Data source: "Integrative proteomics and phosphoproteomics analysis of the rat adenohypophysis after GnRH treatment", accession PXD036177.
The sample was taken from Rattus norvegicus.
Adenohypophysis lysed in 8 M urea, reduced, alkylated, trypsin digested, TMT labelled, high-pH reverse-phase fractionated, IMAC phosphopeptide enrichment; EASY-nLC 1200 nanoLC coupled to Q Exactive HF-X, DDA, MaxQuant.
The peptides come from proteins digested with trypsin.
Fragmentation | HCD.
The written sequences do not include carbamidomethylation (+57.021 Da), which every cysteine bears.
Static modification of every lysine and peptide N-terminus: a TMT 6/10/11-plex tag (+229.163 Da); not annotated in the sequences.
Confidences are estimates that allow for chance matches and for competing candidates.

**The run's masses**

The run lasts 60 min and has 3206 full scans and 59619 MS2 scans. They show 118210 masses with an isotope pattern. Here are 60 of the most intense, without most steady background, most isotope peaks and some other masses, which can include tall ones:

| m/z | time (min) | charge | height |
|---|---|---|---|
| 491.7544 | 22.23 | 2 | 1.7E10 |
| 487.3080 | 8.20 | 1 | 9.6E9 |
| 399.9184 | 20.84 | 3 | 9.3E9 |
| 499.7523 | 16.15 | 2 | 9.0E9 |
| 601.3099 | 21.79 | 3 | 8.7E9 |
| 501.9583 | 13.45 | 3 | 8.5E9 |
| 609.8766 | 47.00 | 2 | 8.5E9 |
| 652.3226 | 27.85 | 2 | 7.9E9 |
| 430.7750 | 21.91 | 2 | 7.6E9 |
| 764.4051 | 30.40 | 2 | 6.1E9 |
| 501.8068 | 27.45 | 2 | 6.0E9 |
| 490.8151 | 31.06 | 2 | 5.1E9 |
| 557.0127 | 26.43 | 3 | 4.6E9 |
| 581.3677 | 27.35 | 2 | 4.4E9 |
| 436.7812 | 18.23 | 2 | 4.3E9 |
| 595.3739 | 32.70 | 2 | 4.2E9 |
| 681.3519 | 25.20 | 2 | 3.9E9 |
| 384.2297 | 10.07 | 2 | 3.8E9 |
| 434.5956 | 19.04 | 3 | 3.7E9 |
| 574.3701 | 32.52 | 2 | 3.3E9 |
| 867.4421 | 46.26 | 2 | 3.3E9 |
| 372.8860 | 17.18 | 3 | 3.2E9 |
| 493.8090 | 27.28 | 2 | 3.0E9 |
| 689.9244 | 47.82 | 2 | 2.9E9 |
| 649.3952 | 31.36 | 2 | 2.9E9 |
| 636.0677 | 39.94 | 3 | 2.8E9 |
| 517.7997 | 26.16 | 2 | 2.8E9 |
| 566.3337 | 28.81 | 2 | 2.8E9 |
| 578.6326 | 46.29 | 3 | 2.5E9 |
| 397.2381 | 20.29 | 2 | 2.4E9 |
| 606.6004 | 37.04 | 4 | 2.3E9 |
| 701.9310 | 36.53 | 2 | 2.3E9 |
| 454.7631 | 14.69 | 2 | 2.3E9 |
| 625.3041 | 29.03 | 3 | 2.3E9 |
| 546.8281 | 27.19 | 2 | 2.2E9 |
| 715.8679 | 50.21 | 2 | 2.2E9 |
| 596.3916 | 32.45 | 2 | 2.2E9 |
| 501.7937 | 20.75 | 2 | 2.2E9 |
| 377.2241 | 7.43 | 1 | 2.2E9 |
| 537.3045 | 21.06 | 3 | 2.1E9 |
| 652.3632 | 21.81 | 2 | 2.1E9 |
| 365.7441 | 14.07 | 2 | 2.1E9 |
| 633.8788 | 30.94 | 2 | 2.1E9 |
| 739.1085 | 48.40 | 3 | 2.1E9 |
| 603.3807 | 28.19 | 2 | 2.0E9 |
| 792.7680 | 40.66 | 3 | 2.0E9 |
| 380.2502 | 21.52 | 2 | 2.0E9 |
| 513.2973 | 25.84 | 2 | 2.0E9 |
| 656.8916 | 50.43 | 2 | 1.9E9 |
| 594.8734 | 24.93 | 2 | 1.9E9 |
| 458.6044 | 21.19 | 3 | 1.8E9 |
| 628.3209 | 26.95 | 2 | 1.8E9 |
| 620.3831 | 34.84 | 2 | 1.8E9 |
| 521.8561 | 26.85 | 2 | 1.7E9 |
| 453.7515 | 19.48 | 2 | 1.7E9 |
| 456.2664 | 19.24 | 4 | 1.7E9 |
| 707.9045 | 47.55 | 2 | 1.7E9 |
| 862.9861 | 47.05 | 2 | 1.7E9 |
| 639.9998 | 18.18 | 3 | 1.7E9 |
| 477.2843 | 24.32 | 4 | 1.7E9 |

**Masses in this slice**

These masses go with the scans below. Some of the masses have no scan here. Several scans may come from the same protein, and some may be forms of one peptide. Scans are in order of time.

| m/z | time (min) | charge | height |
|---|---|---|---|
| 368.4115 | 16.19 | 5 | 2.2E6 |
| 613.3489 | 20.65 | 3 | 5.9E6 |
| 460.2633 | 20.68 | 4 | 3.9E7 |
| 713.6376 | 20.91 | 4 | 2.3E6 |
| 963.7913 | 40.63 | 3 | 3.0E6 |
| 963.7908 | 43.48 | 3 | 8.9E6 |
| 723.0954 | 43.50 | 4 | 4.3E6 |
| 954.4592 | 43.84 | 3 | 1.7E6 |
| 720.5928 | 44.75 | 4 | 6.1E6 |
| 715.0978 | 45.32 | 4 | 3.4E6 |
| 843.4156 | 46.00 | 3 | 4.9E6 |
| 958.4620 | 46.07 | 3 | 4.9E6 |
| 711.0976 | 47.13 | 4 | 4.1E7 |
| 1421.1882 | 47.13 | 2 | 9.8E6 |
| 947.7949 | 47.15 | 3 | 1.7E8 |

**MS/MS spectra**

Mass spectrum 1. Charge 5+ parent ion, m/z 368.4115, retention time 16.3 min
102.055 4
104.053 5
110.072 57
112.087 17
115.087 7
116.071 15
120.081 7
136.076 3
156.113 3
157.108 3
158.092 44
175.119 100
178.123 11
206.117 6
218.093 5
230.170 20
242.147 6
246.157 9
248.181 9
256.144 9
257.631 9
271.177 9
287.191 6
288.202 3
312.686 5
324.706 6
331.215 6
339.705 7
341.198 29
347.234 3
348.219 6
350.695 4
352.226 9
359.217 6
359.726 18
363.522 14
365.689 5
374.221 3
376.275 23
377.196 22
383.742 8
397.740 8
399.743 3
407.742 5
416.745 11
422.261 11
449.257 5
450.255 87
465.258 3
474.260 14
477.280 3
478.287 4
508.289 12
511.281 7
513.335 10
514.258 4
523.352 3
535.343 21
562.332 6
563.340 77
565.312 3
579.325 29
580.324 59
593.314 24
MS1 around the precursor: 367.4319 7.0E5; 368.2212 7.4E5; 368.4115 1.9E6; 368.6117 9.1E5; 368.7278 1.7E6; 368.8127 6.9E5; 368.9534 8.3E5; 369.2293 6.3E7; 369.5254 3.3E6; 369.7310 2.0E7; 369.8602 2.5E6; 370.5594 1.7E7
ID: SGHLGLPDEGNRK
Est. probability: 99%
From: Secretogranin-2 (Scg2, P10362)
Fragment annotation: 376.275 [y(1) +K], 352.226 [y(4) 2+ +GNR], 416.745 [y(5) 2+ +E], 474.260 [y(6) 2+ +D], 579.325 [y(8) 2+ +LP], 374.221 [b(2) +SG], 511.281 [b(3) +H], 256.144 [b(3) 2+], 312.686 [b(4) 2+ +L], 341.198 [b(5) 2+ +G], 397.740 [b(6) 2+ +L], 407.742 [y(5)-H2O 2+], 465.258 [y(6)-H2O 2+], 102.055 [imm(E)], 110.072 [imm(H)], 112.087 [imm(R-NH3)], 230.170 [intact tag]

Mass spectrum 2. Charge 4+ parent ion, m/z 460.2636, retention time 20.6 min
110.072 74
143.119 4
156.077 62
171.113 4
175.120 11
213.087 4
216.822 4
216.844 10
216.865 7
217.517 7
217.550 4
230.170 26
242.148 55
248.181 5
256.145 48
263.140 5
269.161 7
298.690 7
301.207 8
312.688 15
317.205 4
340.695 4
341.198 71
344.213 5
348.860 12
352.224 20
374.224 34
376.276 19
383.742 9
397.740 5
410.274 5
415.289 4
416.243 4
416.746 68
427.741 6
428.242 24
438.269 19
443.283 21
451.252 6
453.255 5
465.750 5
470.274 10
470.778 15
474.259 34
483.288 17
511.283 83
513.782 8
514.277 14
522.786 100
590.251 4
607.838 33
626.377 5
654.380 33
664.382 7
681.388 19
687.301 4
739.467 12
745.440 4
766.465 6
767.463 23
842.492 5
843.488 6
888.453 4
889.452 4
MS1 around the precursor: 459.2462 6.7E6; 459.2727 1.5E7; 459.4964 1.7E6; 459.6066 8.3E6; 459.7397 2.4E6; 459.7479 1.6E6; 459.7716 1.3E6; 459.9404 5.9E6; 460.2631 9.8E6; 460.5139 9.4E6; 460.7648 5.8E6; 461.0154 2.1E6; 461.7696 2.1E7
The same neutral mass as scan 1, in a different charge state, but 4 min later. Shared peaks include scan 1's b(3) 2+, b(4) 2+, b(5) 2+, b(6) 2+, y(1), y(4) 2+, y(5) 2+ and y(6) 2+.
ID: SGHLGLPDEGNRK
Est. probability: 99%
From: Secretogranin-2 (Scg2, P10362)
Fragment annotation: 376.276 [y(1) +K], 352.224 [y(4) 2+ +GNR], 416.746 [y(5) 2+ +E], 474.259 [y(6) 2+ +D], 522.786 [y(7) 2+ +P], 348.860 [y(7) 3+], 607.838 [y(9) 2+ +GL], 664.382 [y(10) 2+ +L], 317.205 [b(1) +S], 374.224 [b(2) +G], 511.283 [b(3) +H], 256.145 [b(3) 2+], 312.688 [b(4) 2+ +L], 681.388 [b(5) +G], 341.198 [b(5) 2+], 397.740 [b(6) 2+ +L], 465.750 [y(6)-NH3 2+], 513.782 [y(7)-H2O 2+], 514.277 [y(7)-NH3 2+], 483.288 [a(3)], 143.119 [internal LG-CO], 171.113 [internal LG], 213.087 [internal PD], 110.072 [imm(H)], 230.170 [intact tag]

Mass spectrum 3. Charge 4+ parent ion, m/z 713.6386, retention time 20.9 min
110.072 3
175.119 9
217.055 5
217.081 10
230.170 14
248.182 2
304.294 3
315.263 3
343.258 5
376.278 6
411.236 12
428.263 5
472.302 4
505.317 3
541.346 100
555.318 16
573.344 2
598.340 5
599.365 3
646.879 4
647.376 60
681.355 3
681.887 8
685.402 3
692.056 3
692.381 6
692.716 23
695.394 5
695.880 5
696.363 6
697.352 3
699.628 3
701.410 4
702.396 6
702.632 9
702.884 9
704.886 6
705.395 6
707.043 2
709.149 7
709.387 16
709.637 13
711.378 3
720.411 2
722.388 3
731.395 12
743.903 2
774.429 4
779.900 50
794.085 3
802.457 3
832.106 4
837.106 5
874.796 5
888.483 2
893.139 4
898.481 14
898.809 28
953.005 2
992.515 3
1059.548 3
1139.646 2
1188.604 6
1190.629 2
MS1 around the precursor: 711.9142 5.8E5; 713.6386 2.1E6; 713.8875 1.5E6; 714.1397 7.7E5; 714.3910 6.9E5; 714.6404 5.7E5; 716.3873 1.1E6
ID: IETQTQEEVRDSKENTEK
Est. probability: 99%
From: Secretogranin-2 (Scg2, P10362)
Fragment annotation: 376.278 [y(1) +K], 505.317 [y(2) +E], 720.411 [y(4) +NT], 647.376 [y(7) 2+ +SKE], 704.886 [y(8) 2+ +D], 555.318 [y(10) 3+ +VR], 598.340 [y(11) 3+ +E], 1190.629 [y(16) 2+], 794.085 [y(16) 3+], 837.106 [y(17) 3+ +E], 343.258 [b(1) +I], 472.302 [b(2) +E], 573.344 [b(3) +T], 701.410 [b(4) +Q], 802.457 [b(5) +T], 1059.548 [b(7) +QE], 1188.604 [b(8) +E], 722.388 [b(10) 2+ +VR], 779.900 [b(11) 2+ +D], 711.378 [b(14) 3+ +SKE], 702.396 [y(4)-H2O], 695.880 [y(8)-H2O 2+], 696.363 [y(8)-NH3 2+], 774.429 [y(9)-NH3 2+], 888.483 [y(11)-NH3 2+], 953.005 [y(12)-NH3 2+], 315.263 [a(1)], 709.387 [precursor-NH3 4+], 230.170 [intact tag], 709.637 [precursor-NH3 4+ isotope]

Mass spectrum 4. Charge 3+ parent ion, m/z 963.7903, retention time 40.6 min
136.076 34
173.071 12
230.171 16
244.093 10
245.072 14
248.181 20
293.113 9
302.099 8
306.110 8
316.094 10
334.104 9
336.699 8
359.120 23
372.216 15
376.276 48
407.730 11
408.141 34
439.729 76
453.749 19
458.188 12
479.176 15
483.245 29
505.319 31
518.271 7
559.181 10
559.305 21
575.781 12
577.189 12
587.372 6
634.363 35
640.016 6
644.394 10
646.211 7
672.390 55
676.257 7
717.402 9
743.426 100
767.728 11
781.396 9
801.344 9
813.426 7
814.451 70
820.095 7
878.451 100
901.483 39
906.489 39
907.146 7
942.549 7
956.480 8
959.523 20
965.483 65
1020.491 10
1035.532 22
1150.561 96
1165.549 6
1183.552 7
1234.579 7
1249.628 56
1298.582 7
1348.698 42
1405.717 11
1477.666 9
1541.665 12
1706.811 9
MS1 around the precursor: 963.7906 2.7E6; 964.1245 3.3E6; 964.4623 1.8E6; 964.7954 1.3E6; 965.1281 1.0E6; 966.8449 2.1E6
ID: TNNIAYEDVVGGEDW[+31.9898]SPM[+15.9949]EEK
Est. probability: 90%
From: Secretogranin-2 (Scg2, P10362)
Fragment annotation: 376.276 [y(1) +K], 505.319 [y(2) +E], 634.363 [y(3) +E], 781.396 [y(4) +M[+15.9949]], 878.451 [y(5) +P], 439.729 [y(5) 2+], 965.483 [y(6) +S], 483.245 [y(6) 2+], 1183.552 [y(7) +W[+31.9898]], 1298.582 [y(8) +D], 1541.665 [y(11) +GGE], 559.305 [b(3) +TNN], 672.390 [b(4) +I], 743.426 [b(5) +A], 906.489 [b(6) +Y], 1035.532 [b(7) +E], 1150.561 [b(8) +D], 1249.628 [b(9) +V], 1348.698 [b(10) +V], 1405.717 [b(11) +G], 1706.811 [b(14) +GED], 717.402 [y(4)-CH4SO], 814.451 [y(5)-CH4SO], 407.730 [y(5)-CH4SO 2+], 901.483 [y(6)-CH4SO], 1165.549 [y(7)-H2O], 1234.579 [y(8)-CH4SO], 1477.666 [y(11)-CH4SO], 644.394 [a(4)], 244.093 [internal GGE], 293.113 [internal YE], 302.099 [internal GED], 306.110 [internal W[+31.9898]S], 334.104 [internal DW[+31.9898]], 359.120 [internal GGED], 408.141 [internal YED], 479.176 [internal AYED], 136.076 [imm(Y)], 230.171 [intact tag]

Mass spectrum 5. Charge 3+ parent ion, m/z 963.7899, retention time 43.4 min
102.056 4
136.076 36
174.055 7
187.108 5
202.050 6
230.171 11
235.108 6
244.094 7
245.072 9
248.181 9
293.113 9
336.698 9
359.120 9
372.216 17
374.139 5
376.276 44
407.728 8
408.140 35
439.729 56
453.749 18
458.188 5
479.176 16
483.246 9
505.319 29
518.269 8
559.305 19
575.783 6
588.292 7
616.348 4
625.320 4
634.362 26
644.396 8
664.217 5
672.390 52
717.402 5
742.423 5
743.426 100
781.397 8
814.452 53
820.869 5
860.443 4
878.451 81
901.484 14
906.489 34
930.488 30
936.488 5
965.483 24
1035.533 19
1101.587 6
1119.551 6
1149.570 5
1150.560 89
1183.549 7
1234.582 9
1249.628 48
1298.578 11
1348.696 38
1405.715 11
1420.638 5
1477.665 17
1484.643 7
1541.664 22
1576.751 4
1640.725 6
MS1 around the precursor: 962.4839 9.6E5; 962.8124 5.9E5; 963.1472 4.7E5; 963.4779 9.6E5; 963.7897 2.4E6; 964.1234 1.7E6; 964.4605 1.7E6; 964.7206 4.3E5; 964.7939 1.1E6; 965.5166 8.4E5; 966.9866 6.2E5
The same precursor as scan 4, but 3 min later. Shared peaks include scan 4's y(4), y(5), y(5) 2+, y(6), y(6) 2+, y(7), y(8) and y(11).
ID: TNNIAYEDVVGGEDW[+31.9898]SPM[+15.9949]EEK
Est. probability: 90%
From: Secretogranin-2 (Scg2, P10362)
Fragment annotation: 376.276 [y(1) +K], 505.319 [y(2) +E], 634.362 [y(3) +E], 781.397 [y(4) +M[+15.9949]], 878.451 [y(5) +P], 439.729 [y(5) 2+], 965.483 [y(6) +S], 483.246 [y(6) 2+], 1183.549 [y(7) +W[+31.9898]], 1298.578 [y(8) +D], 1484.643 [y(10) +GE], 1541.664 [y(11) +G], 1640.725 [y(12) +V], 820.869 [y(12) 2+], 559.305 [b(3) +TNN], 672.390 [b(4) +I], 743.426 [b(5) +A], 906.489 [b(6) +Y], 1035.533 [b(7) +E], 1150.560 [b(8) +D], 1249.628 [b(9) +V], 1348.696 [b(10) +V], 1405.715 [b(11) +G], 616.348 [y(3)-H2O], 717.402 [y(4)-CH4SO], 814.452 [y(5)-CH4SO], 860.443 [y(5)-H2O], 407.728 [y(5)-CH4SO 2+], 901.484 [y(6)-CH4SO], 1119.551 [y(7)-CH4SO], 1234.582 [y(8)-CH4SO], 1420.638 [y(10)-CH4SO], 1477.665 [y(11)-CH4SO], 644.396 [a(4)], 235.108 [internal AY], 244.094 [internal GGE], 293.113 [internal YE], 359.120 [internal GGED], 374.139 [internal PM[+15.9949]E], 408.140 [internal YED], 479.176 [internal AYED], 102.056 [imm(E)], 136.076 [imm(Y)], 230.171 [intact tag]

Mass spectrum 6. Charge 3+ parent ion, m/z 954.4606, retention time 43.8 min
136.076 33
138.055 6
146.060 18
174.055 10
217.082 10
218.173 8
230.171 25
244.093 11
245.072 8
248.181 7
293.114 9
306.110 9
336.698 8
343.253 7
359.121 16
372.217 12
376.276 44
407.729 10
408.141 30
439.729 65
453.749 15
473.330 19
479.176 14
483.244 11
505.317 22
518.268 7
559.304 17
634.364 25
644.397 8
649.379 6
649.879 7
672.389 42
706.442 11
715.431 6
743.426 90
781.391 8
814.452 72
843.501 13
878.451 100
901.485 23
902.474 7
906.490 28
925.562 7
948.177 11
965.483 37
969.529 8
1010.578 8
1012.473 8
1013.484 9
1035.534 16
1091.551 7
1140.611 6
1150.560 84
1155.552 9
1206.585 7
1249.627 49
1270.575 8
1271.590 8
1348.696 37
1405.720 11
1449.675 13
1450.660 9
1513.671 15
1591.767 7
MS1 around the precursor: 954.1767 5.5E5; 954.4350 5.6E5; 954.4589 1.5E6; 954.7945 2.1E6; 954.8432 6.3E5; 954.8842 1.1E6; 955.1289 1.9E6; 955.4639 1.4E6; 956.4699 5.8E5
Relative to scan 5, this peptide measures about 27.99 Da lighter. Recurring here: that scan's y(1), y(2), y(3), y(4), y(5), y(5) 2+, y(6) and y(6) 2+. Shifted by that mass: scan 5's y(7) to 1155.552, y(8) to 1270.575, y(11) to 1513.671.
ID: TNNIAYEDVVGGEDW[+3.9949]SPM[+15.9949]EEK
Est. probability: 85%
From: Secretogranin-2 (Scg2, P10362)
Fragment annotation: 376.276 [y(1) +K], 505.317 [y(2) +E], 634.364 [y(3) +E], 781.391 [y(4) +M[+15.9949]], 878.451 [y(5) +P], 439.729 [y(5) 2+], 965.483 [y(6) +S], 483.244 [y(6) 2+], 1155.552 [y(7) +W[+3.9949]], 1270.575 [y(8) +D], 1513.671 [y(11) +GGE], 559.304 [b(3) +TNN], 672.389 [b(4) +I], 743.426 [b(5) +A], 906.490 [b(6) +Y], 1035.534 [b(7) +E], 1150.560 [b(8) +D], 1249.627 [b(9) +V], 1348.696 [b(10) +V], 1405.720 [b(11) +G], 814.452 [y(5)-CH4SO], 407.729 [y(5)-CH4SO 2+], 901.485 [y(6)-CH4SO], 1091.551 [y(7)-CH4SO], 1206.585 [y(8)-CH4SO], 1449.675 [y(11)-CH4SO], 644.397 [a(4)], 715.431 [a(5)], 244.093 [internal GGE], 293.114 [internal YE], 306.110 [internal DW[+3.9949]], 359.121 [internal GGED], 408.141 [internal YED], 479.176 [internal AYED], 136.076 [imm(Y)], 230.171 [intact tag]

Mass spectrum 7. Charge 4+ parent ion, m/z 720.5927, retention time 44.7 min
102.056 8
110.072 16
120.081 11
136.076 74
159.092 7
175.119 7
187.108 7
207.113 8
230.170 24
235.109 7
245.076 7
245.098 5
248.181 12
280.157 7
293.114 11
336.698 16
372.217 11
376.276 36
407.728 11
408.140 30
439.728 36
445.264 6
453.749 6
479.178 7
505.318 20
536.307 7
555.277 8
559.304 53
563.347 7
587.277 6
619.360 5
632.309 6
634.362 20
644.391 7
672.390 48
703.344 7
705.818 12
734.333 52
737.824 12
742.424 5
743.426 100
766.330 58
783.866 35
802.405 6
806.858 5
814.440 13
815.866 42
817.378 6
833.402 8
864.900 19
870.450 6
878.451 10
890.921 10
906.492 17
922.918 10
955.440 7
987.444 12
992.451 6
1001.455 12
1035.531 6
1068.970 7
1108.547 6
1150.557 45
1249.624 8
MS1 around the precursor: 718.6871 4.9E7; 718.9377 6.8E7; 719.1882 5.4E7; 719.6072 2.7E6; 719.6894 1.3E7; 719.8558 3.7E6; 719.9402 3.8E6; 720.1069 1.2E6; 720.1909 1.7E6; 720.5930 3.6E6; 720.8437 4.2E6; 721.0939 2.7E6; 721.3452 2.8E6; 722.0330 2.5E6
Against scan 5, this peptide measures about 10.01 Da lighter. The peaks in common include scan 5's b(7), b(8), b(9), y(1), y(2), y(3), y(5) and y(5) 2+. Moved by the same mass, divided by the ion's charge: scan 5's y(12) 2+ to 815.866.
ID: TNNIAYEDVVGGEDWSPM[+15.9949]EEK, carrying a sodium ion in place of a proton (+21.982 Da) at an undetermined site
Est. probability: 80%
Alternative assignments: TNNIAYEDVVGGEDWSP[+15.9949]MEEK with a sodium ion in place of a proton (+21.982 Da); the site is not settled (10%)
Positional isomers that this scan does not fully resolve.
From: Secretogranin-2 (Scg2, P10362)
Fragment annotation under the best match: 376.276 [y(1) +K], 505.318 [y(2) +E], 634.362 [y(3) +E], 878.451 [y(5) +PM[+15.9949]], 439.728 [y(5) 2+], 737.824 [y(10) 2+], 766.330 [y(11) 2+ +G], 815.866 [y(12) 2+ +V], 922.918 [y(14) 2+ +DV], 987.444 [y(15) 2+ +E], 1068.970 [y(16) 2+ +Y], 445.264 [b(2) +TN], 559.304 [b(3) +N], 672.390 [b(4) +I], 743.426 [b(5) +A], 906.492 [b(6) +Y], 1035.531 [b(7) +E], 1150.557 [b(8) +D], 1249.624 [b(9) +V], 407.728 [y(5)-CH4SO 2+], 705.818 [y(10)-CH4SO 2+], 734.333 [y(11)-CH4SO 2+], 783.866 [y(12)-CH4SO 2+], 806.858 [y(12)-H2O 2+], 890.921 [y(14)-CH4SO 2+], 955.440 [y(15)-CH4SO 2+], 644.391 [a(4)], 207.113 [internal AY-CO], 235.109 [internal AY], 245.076 [internal ED], 245.098 [internal PM[+15.9949]], 293.114 [internal YE], 408.140 [internal YED], 479.178 [internal AYED], 102.056 [imm(E)], 136.076 [imm(Y)], 159.092 [imm(W)], 230.170 [intact tag]

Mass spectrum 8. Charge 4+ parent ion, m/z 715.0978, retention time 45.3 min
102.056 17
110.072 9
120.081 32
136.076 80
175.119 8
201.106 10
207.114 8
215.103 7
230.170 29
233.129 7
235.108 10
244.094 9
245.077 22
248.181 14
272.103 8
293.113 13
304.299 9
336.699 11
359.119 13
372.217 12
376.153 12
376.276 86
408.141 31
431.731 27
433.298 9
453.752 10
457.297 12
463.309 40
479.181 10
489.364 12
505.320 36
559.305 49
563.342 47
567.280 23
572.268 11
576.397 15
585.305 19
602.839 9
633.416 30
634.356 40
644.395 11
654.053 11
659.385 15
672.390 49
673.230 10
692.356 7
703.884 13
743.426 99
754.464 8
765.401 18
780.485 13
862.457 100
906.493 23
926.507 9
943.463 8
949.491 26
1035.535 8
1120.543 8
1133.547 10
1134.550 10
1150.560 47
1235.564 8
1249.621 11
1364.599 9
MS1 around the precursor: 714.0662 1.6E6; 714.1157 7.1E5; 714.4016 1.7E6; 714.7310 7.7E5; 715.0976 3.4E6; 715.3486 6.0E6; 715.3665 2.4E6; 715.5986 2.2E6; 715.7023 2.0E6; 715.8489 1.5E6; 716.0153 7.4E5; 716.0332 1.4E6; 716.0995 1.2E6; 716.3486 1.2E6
Compared with scan 6, the neutral mass is about 4.00 Da lighter. Shared peaks include scan 6's b(5), b(6), b(7), b(8), b(9), y(1), y(2) and y(3).
ID: TNNIAYEDVVGGEDW[+15.9949]SPMEEK
Est. probability: 99%
From: Secretogranin-2 (Scg2, P10362)
Fragment annotation: 376.276 [y(1) +K], 505.320 [y(2) +E], 634.356 [y(3) +E], 765.401 [y(4) +M], 862.457 [y(5) +P], 431.731 [y(5) 2+], 949.491 [y(6) +S], 559.305 [b(3) +TNN], 672.390 [b(4) +I], 743.426 [b(5) +A], 906.493 [b(6) +Y], 1035.535 [b(7) +E], 1150.560 [b(8) +D], 1249.621 [b(9) +V], 567.280 [y(7)-H2O 2+], 644.395 [a(4)], 207.114 [internal AY-CO], 215.103 [internal DV], 235.108 [internal AY], 244.094 [internal GGE], 245.077 [internal ED], 293.113 [internal YE], 359.119 [internal GGED], 408.141 [internal YED], 479.181 [internal AYED], 102.056 [imm(E)], 136.076 [imm(Y)], 230.170 [intact tag]

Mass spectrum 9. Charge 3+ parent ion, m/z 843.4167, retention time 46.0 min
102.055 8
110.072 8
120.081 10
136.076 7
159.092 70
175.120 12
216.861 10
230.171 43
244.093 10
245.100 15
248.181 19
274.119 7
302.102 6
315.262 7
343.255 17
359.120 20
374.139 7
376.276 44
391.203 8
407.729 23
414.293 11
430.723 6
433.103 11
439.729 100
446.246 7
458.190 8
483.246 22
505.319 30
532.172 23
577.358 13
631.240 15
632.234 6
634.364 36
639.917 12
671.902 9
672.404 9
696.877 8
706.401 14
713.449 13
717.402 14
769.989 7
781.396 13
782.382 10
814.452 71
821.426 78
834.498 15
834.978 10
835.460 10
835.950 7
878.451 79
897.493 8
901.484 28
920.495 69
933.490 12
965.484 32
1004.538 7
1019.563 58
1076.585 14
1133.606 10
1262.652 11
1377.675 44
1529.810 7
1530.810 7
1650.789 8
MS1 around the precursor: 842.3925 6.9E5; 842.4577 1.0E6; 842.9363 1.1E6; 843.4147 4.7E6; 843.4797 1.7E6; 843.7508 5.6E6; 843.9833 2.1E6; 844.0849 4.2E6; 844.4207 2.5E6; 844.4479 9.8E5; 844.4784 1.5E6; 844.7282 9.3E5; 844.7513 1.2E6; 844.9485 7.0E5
Compared with scan 8, the neutral mass is about 329.13 Da lighter. Recurring here: scan 8's y(1), y(2) and y(3). Shifted by that mass: scan 8's b(4) to 343.255 (b(1) here), b(5) to 414.293 (b(2) here), b(6) to 577.358 (b(3) here), b(7) to 706.401 (b(4) here), b(8) to 821.426 (b(5) here).
ID: IAYEDVVGGEDWSPM[+15.9949]EEK
Est. probability: 99%
From: Secretogranin-2 (Scg2, P10362)
Fragment annotation: 376.276 [y(1) +K], 505.319 [y(2) +E], 634.364 [y(3) +E], 781.396 [y(4) +M[+15.9949]], 391.203 [y(4) 2+], 878.451 [y(5) +P], 439.729 [y(5) 2+], 965.484 [y(6) +S], 483.246 [y(6) 2+], 343.255 [b(1) +I], 414.293 [b(2) +A], 577.358 [b(3) +Y], 706.401 [b(4) +E], 821.426 [b(5) +D], 920.495 [b(6) +V], 1019.563 [b(7) +V], 1076.585 [b(8) +G], 1133.606 [b(9) +G], 1262.652 [b(10) +E], 1377.675 [b(11) +D], 1650.789 [b(13) +WS], 717.402 [y(4)-CH4SO], 814.452 [y(5)-CH4SO], 407.729 [y(5)-CH4SO 2+], 430.723 [y(5)-H2O 2+], 901.484 [y(6)-CH4SO], 315.262 [a(1)], 244.093 [internal GGE], 274.119 [internal WS], 359.120 [internal GGED], 374.139 [internal PM[+15.9949]E], 102.055 [imm(E)], 136.076 [imm(Y)], 159.092 [imm(W)], 230.171 [intact tag]

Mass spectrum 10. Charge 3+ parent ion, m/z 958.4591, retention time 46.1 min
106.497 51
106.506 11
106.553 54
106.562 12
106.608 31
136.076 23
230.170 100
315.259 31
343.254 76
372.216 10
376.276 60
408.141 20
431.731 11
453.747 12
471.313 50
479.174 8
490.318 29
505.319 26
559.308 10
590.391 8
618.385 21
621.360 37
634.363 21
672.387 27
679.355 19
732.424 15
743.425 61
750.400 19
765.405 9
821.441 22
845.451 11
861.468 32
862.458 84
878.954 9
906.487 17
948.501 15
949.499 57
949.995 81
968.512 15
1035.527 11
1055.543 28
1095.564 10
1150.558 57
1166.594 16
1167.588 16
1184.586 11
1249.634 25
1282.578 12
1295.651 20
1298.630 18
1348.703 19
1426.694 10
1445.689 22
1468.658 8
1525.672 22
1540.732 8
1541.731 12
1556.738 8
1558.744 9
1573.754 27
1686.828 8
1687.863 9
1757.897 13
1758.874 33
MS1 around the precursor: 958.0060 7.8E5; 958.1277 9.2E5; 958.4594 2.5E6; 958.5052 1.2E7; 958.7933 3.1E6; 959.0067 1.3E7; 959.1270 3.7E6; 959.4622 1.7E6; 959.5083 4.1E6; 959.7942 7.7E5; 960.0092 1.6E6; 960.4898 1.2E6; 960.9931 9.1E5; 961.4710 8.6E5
Relative to scan 5, the neutral mass is about 15.99 Da lighter. The peaks in common include that scan's b(6), b(7), b(8), b(9), b(10), y(1), y(2) and y(3). Shifted by that mass, divided by the ion's charge: that scan's y(4) to 765.405, y(5) to 862.458, y(5) 2+ to 431.731, y(6) to 949.499, y(8) to 1282.578.
ID: TNNIAYEDVVGGEDW[+31.9898]SPMEEK
Est. probability: 85%
From: Secretogranin-2 (Scg2, P10362)
Fragment annotation: 376.276 [y(1) +K], 505.319 [y(2) +E], 634.363 [y(3) +E], 765.405 [y(4) +M], 862.458 [y(5) +P], 431.731 [y(5) 2+], 949.499 [y(6) +S], 1282.578 [y(8) +DW[+31.9898]], 1468.658 [y(10) +GE], 1525.672 [y(11) +G], 559.308 [b(3) +TNN], 672.387 [b(4) +I], 743.425 [b(5) +A], 906.487 [b(6) +Y], 1035.527 [b(7) +E], 1150.558 [b(8) +D], 1249.634 [b(9) +V], 1348.703 [b(10) +V], 1445.689 [b(12)-NH3], 1573.754 [b(13)-H2O], 408.141 [internal YED], 136.076 [imm(Y)], 230.170 [intact tag]

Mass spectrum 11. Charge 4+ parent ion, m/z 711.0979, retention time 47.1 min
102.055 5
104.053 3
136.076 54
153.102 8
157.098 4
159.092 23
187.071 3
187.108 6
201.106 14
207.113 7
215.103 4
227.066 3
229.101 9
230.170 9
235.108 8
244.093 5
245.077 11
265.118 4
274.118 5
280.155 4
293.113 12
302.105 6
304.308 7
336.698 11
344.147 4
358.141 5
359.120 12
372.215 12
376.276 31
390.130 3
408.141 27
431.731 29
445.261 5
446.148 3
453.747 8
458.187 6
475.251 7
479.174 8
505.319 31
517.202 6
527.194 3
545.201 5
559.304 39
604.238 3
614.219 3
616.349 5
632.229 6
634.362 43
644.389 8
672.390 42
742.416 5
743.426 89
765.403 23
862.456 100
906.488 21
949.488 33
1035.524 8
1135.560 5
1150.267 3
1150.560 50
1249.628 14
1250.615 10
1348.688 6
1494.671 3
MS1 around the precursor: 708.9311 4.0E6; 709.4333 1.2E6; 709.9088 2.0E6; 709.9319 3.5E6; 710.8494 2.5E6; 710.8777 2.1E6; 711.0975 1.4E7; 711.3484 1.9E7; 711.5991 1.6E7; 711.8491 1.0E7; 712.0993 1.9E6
Against scan 8, this peptide measures about 16.00 Da lighter. Recurring here: that scan's b(9), y(1), y(2), y(3), y(4), y(5), y(5) 2+ and y(6).
ID: TNNIAYEDVVGGEDWSPMEEK
Est. probability: 99%
From: Secretogranin-2 (Scg2, P10362)
Fragment annotation: 376.276 [y(1) +K], 505.319 [y(2) +E], 634.362 [y(3) +E], 765.403 [y(4) +M], 862.456 [y(5) +P], 431.731 [y(5) 2+], 949.488 [y(6) +S], 475.251 [y(6) 2+], 1135.560 [y(7) +W], 445.261 [b(2) +TN], 559.304 [b(3) +N], 672.390 [b(4) +I], 743.426 [b(5) +A], 906.488 [b(6) +Y], 1035.524 [b(7) +E], 1150.560 [b(8) +D], 1249.628 [b(9) +V], 1348.688 [b(10) +V], 616.349 [y(3)-H2O], 157.098 [internal VG], 187.071 [internal GE], 187.108 [internal DV-CO], 201.106 [internal PM-CO], 207.113 [internal AY-CO], 215.103 [internal DV], 227.066 [internal ED-H2O], 229.101 [internal PM], 235.108 [internal AY], 244.093 [internal GGE], 245.077 [internal ED], 265.118 [internal YE-CO], 274.118 [internal WS], 293.113 [internal YE], 344.147 [internal EDV], 358.141 [internal PME], 359.120 [internal GGED], 390.130 [internal MEE], 408.141 [internal YED], 102.055 [imm(E)], 104.053 [imm(M)], 136.076 [imm(Y)], 159.092 [imm(W)], 230.170 [intact tag]

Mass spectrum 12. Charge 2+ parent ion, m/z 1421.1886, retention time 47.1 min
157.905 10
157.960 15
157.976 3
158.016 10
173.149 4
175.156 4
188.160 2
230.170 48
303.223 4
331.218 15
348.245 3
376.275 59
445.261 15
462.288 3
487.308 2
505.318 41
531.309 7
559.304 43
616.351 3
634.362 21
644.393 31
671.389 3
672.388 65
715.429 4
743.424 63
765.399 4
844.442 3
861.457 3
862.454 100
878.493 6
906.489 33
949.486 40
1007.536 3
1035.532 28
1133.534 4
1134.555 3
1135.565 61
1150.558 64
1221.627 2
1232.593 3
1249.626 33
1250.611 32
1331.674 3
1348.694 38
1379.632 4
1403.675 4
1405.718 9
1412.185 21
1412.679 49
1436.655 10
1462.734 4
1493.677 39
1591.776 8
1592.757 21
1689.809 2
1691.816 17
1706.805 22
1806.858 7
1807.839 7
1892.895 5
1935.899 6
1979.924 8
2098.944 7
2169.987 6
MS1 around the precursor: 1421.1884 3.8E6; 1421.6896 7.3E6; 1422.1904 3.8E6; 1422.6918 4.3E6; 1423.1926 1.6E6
The same neutral mass as scan 11, in a different charge state and at about the same time. Shared peaks include that scan's b(10), y(1), y(2), y(3), y(4), y(5), y(6) and y(7).
ID: TNNIAYEDVVGGEDWSPMEEK
Est. probability: 99%
From: Secretogranin-2 (Scg2, P10362)
Fragment annotation: 376.275 [y(1) +K], 505.318 [y(2) +E], 634.362 [y(3) +E], 765.399 [y(4) +M], 862.454 [y(5) +P], 949.486 [y(6) +S], 1135.565 [y(7) +W], 1379.632 [y(9) +ED], 1436.655 [y(10) +G], 1493.677 [y(11) +G], 1592.757 [y(12) +V], 1691.816 [y(13) +V], 1935.899 [y(15) +ED], 2098.944 [y(16) +Y], 2169.987 [y(17) +A], 331.218 [b(1) +T], 445.261 [b(2) +N], 559.304 [b(3) +N], 672.388 [b(4) +I], 743.424 [b(5) +A], 906.489 [b(6) +Y], 1035.532 [b(7) +E], 1150.558 [b(8) +D], 1249.626 [b(9) +V], 1348.694 [b(10) +V], 1405.718 [b(11) +G], 1462.734 [b(12) +G], 1591.776 [b(13) +E], 1706.805 [b(14) +D], 1892.895 [b(15) +W], 1979.924 [b(16) +S], 487.308 [y(2)-H2O], 616.351 [y(3)-H2O], 844.442 [y(5)-H2O], 1133.534 [b(8)-NH3], 1232.593 [b(9)-NH3], 1331.674 [b(10)-NH3], 303.223 [a(1)], 531.309 [a(3)], 644.393 [a(4)], 715.429 [a(5)], 878.493 [a(6)], 1007.536 [a(7)], 1221.627 [a(9)], 1412.185 [precursor-H2O 2+], 1412.679 [precursor-NH3 2+], 230.170 [intact tag]

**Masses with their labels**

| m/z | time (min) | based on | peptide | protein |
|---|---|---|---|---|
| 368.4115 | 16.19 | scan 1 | SGHLGLPDEGNRK | Scg2 |
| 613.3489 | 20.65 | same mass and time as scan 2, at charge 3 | SGHLGLPDEGNRK | Scg2 |
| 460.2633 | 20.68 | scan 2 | SGHLGLPDEGNRK | Scg2 |
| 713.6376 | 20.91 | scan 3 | IETQTQEEVRDSKENTEK | Scg2 |
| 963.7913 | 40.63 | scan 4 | TNNIAYEDVVGGEDW[+31.9898]SPM[+15.9949]EEK | Scg2 |
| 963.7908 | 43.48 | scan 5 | TNNIAYEDVVGGEDW[+31.9898]SPM[+15.9949]EEK | Scg2 |
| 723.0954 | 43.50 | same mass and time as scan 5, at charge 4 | TNNIAYEDVVGGEDW[+31.9898]SPM[+15.9949]EEK | Scg2 |
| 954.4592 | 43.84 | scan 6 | TNNIAYEDVVGGEDW[+3.9949]SPM[+15.9949]EEK | Scg2 |
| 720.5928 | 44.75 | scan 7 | TNNIAYEDVVGGEDWSPM[+15.9949]EEK with a sodium ion in place of a proton (+21.982 Da); the site is not settled (site uncertain) | Scg2 |
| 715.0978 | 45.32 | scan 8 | TNNIAYEDVVGGEDW[+15.9949]SPMEEK | Scg2 |
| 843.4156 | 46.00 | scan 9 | IAYEDVVGGEDWSPM[+15.9949]EEK | Scg2 |
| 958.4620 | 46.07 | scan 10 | TNNIAYEDVVGGEDW[+31.9898]SPMEEK | Scg2 |
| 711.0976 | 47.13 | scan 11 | TNNIAYEDVVGGEDWSPMEEK | Scg2 |
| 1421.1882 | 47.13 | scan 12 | TNNIAYEDVVGGEDWSPMEEK | Scg2 |
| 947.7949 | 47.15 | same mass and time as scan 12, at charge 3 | TNNIAYEDVVGGEDWSPMEEK | Scg2 |

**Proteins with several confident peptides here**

- Scans 1, 2, 3, 4, 5, 6, 7, 8, 9, 10, 11 and 12: 4 peptides of Secretogranin-2 (Scg2, P10362). These scans cover residues 238-276 and 287-299 of its 619 residues.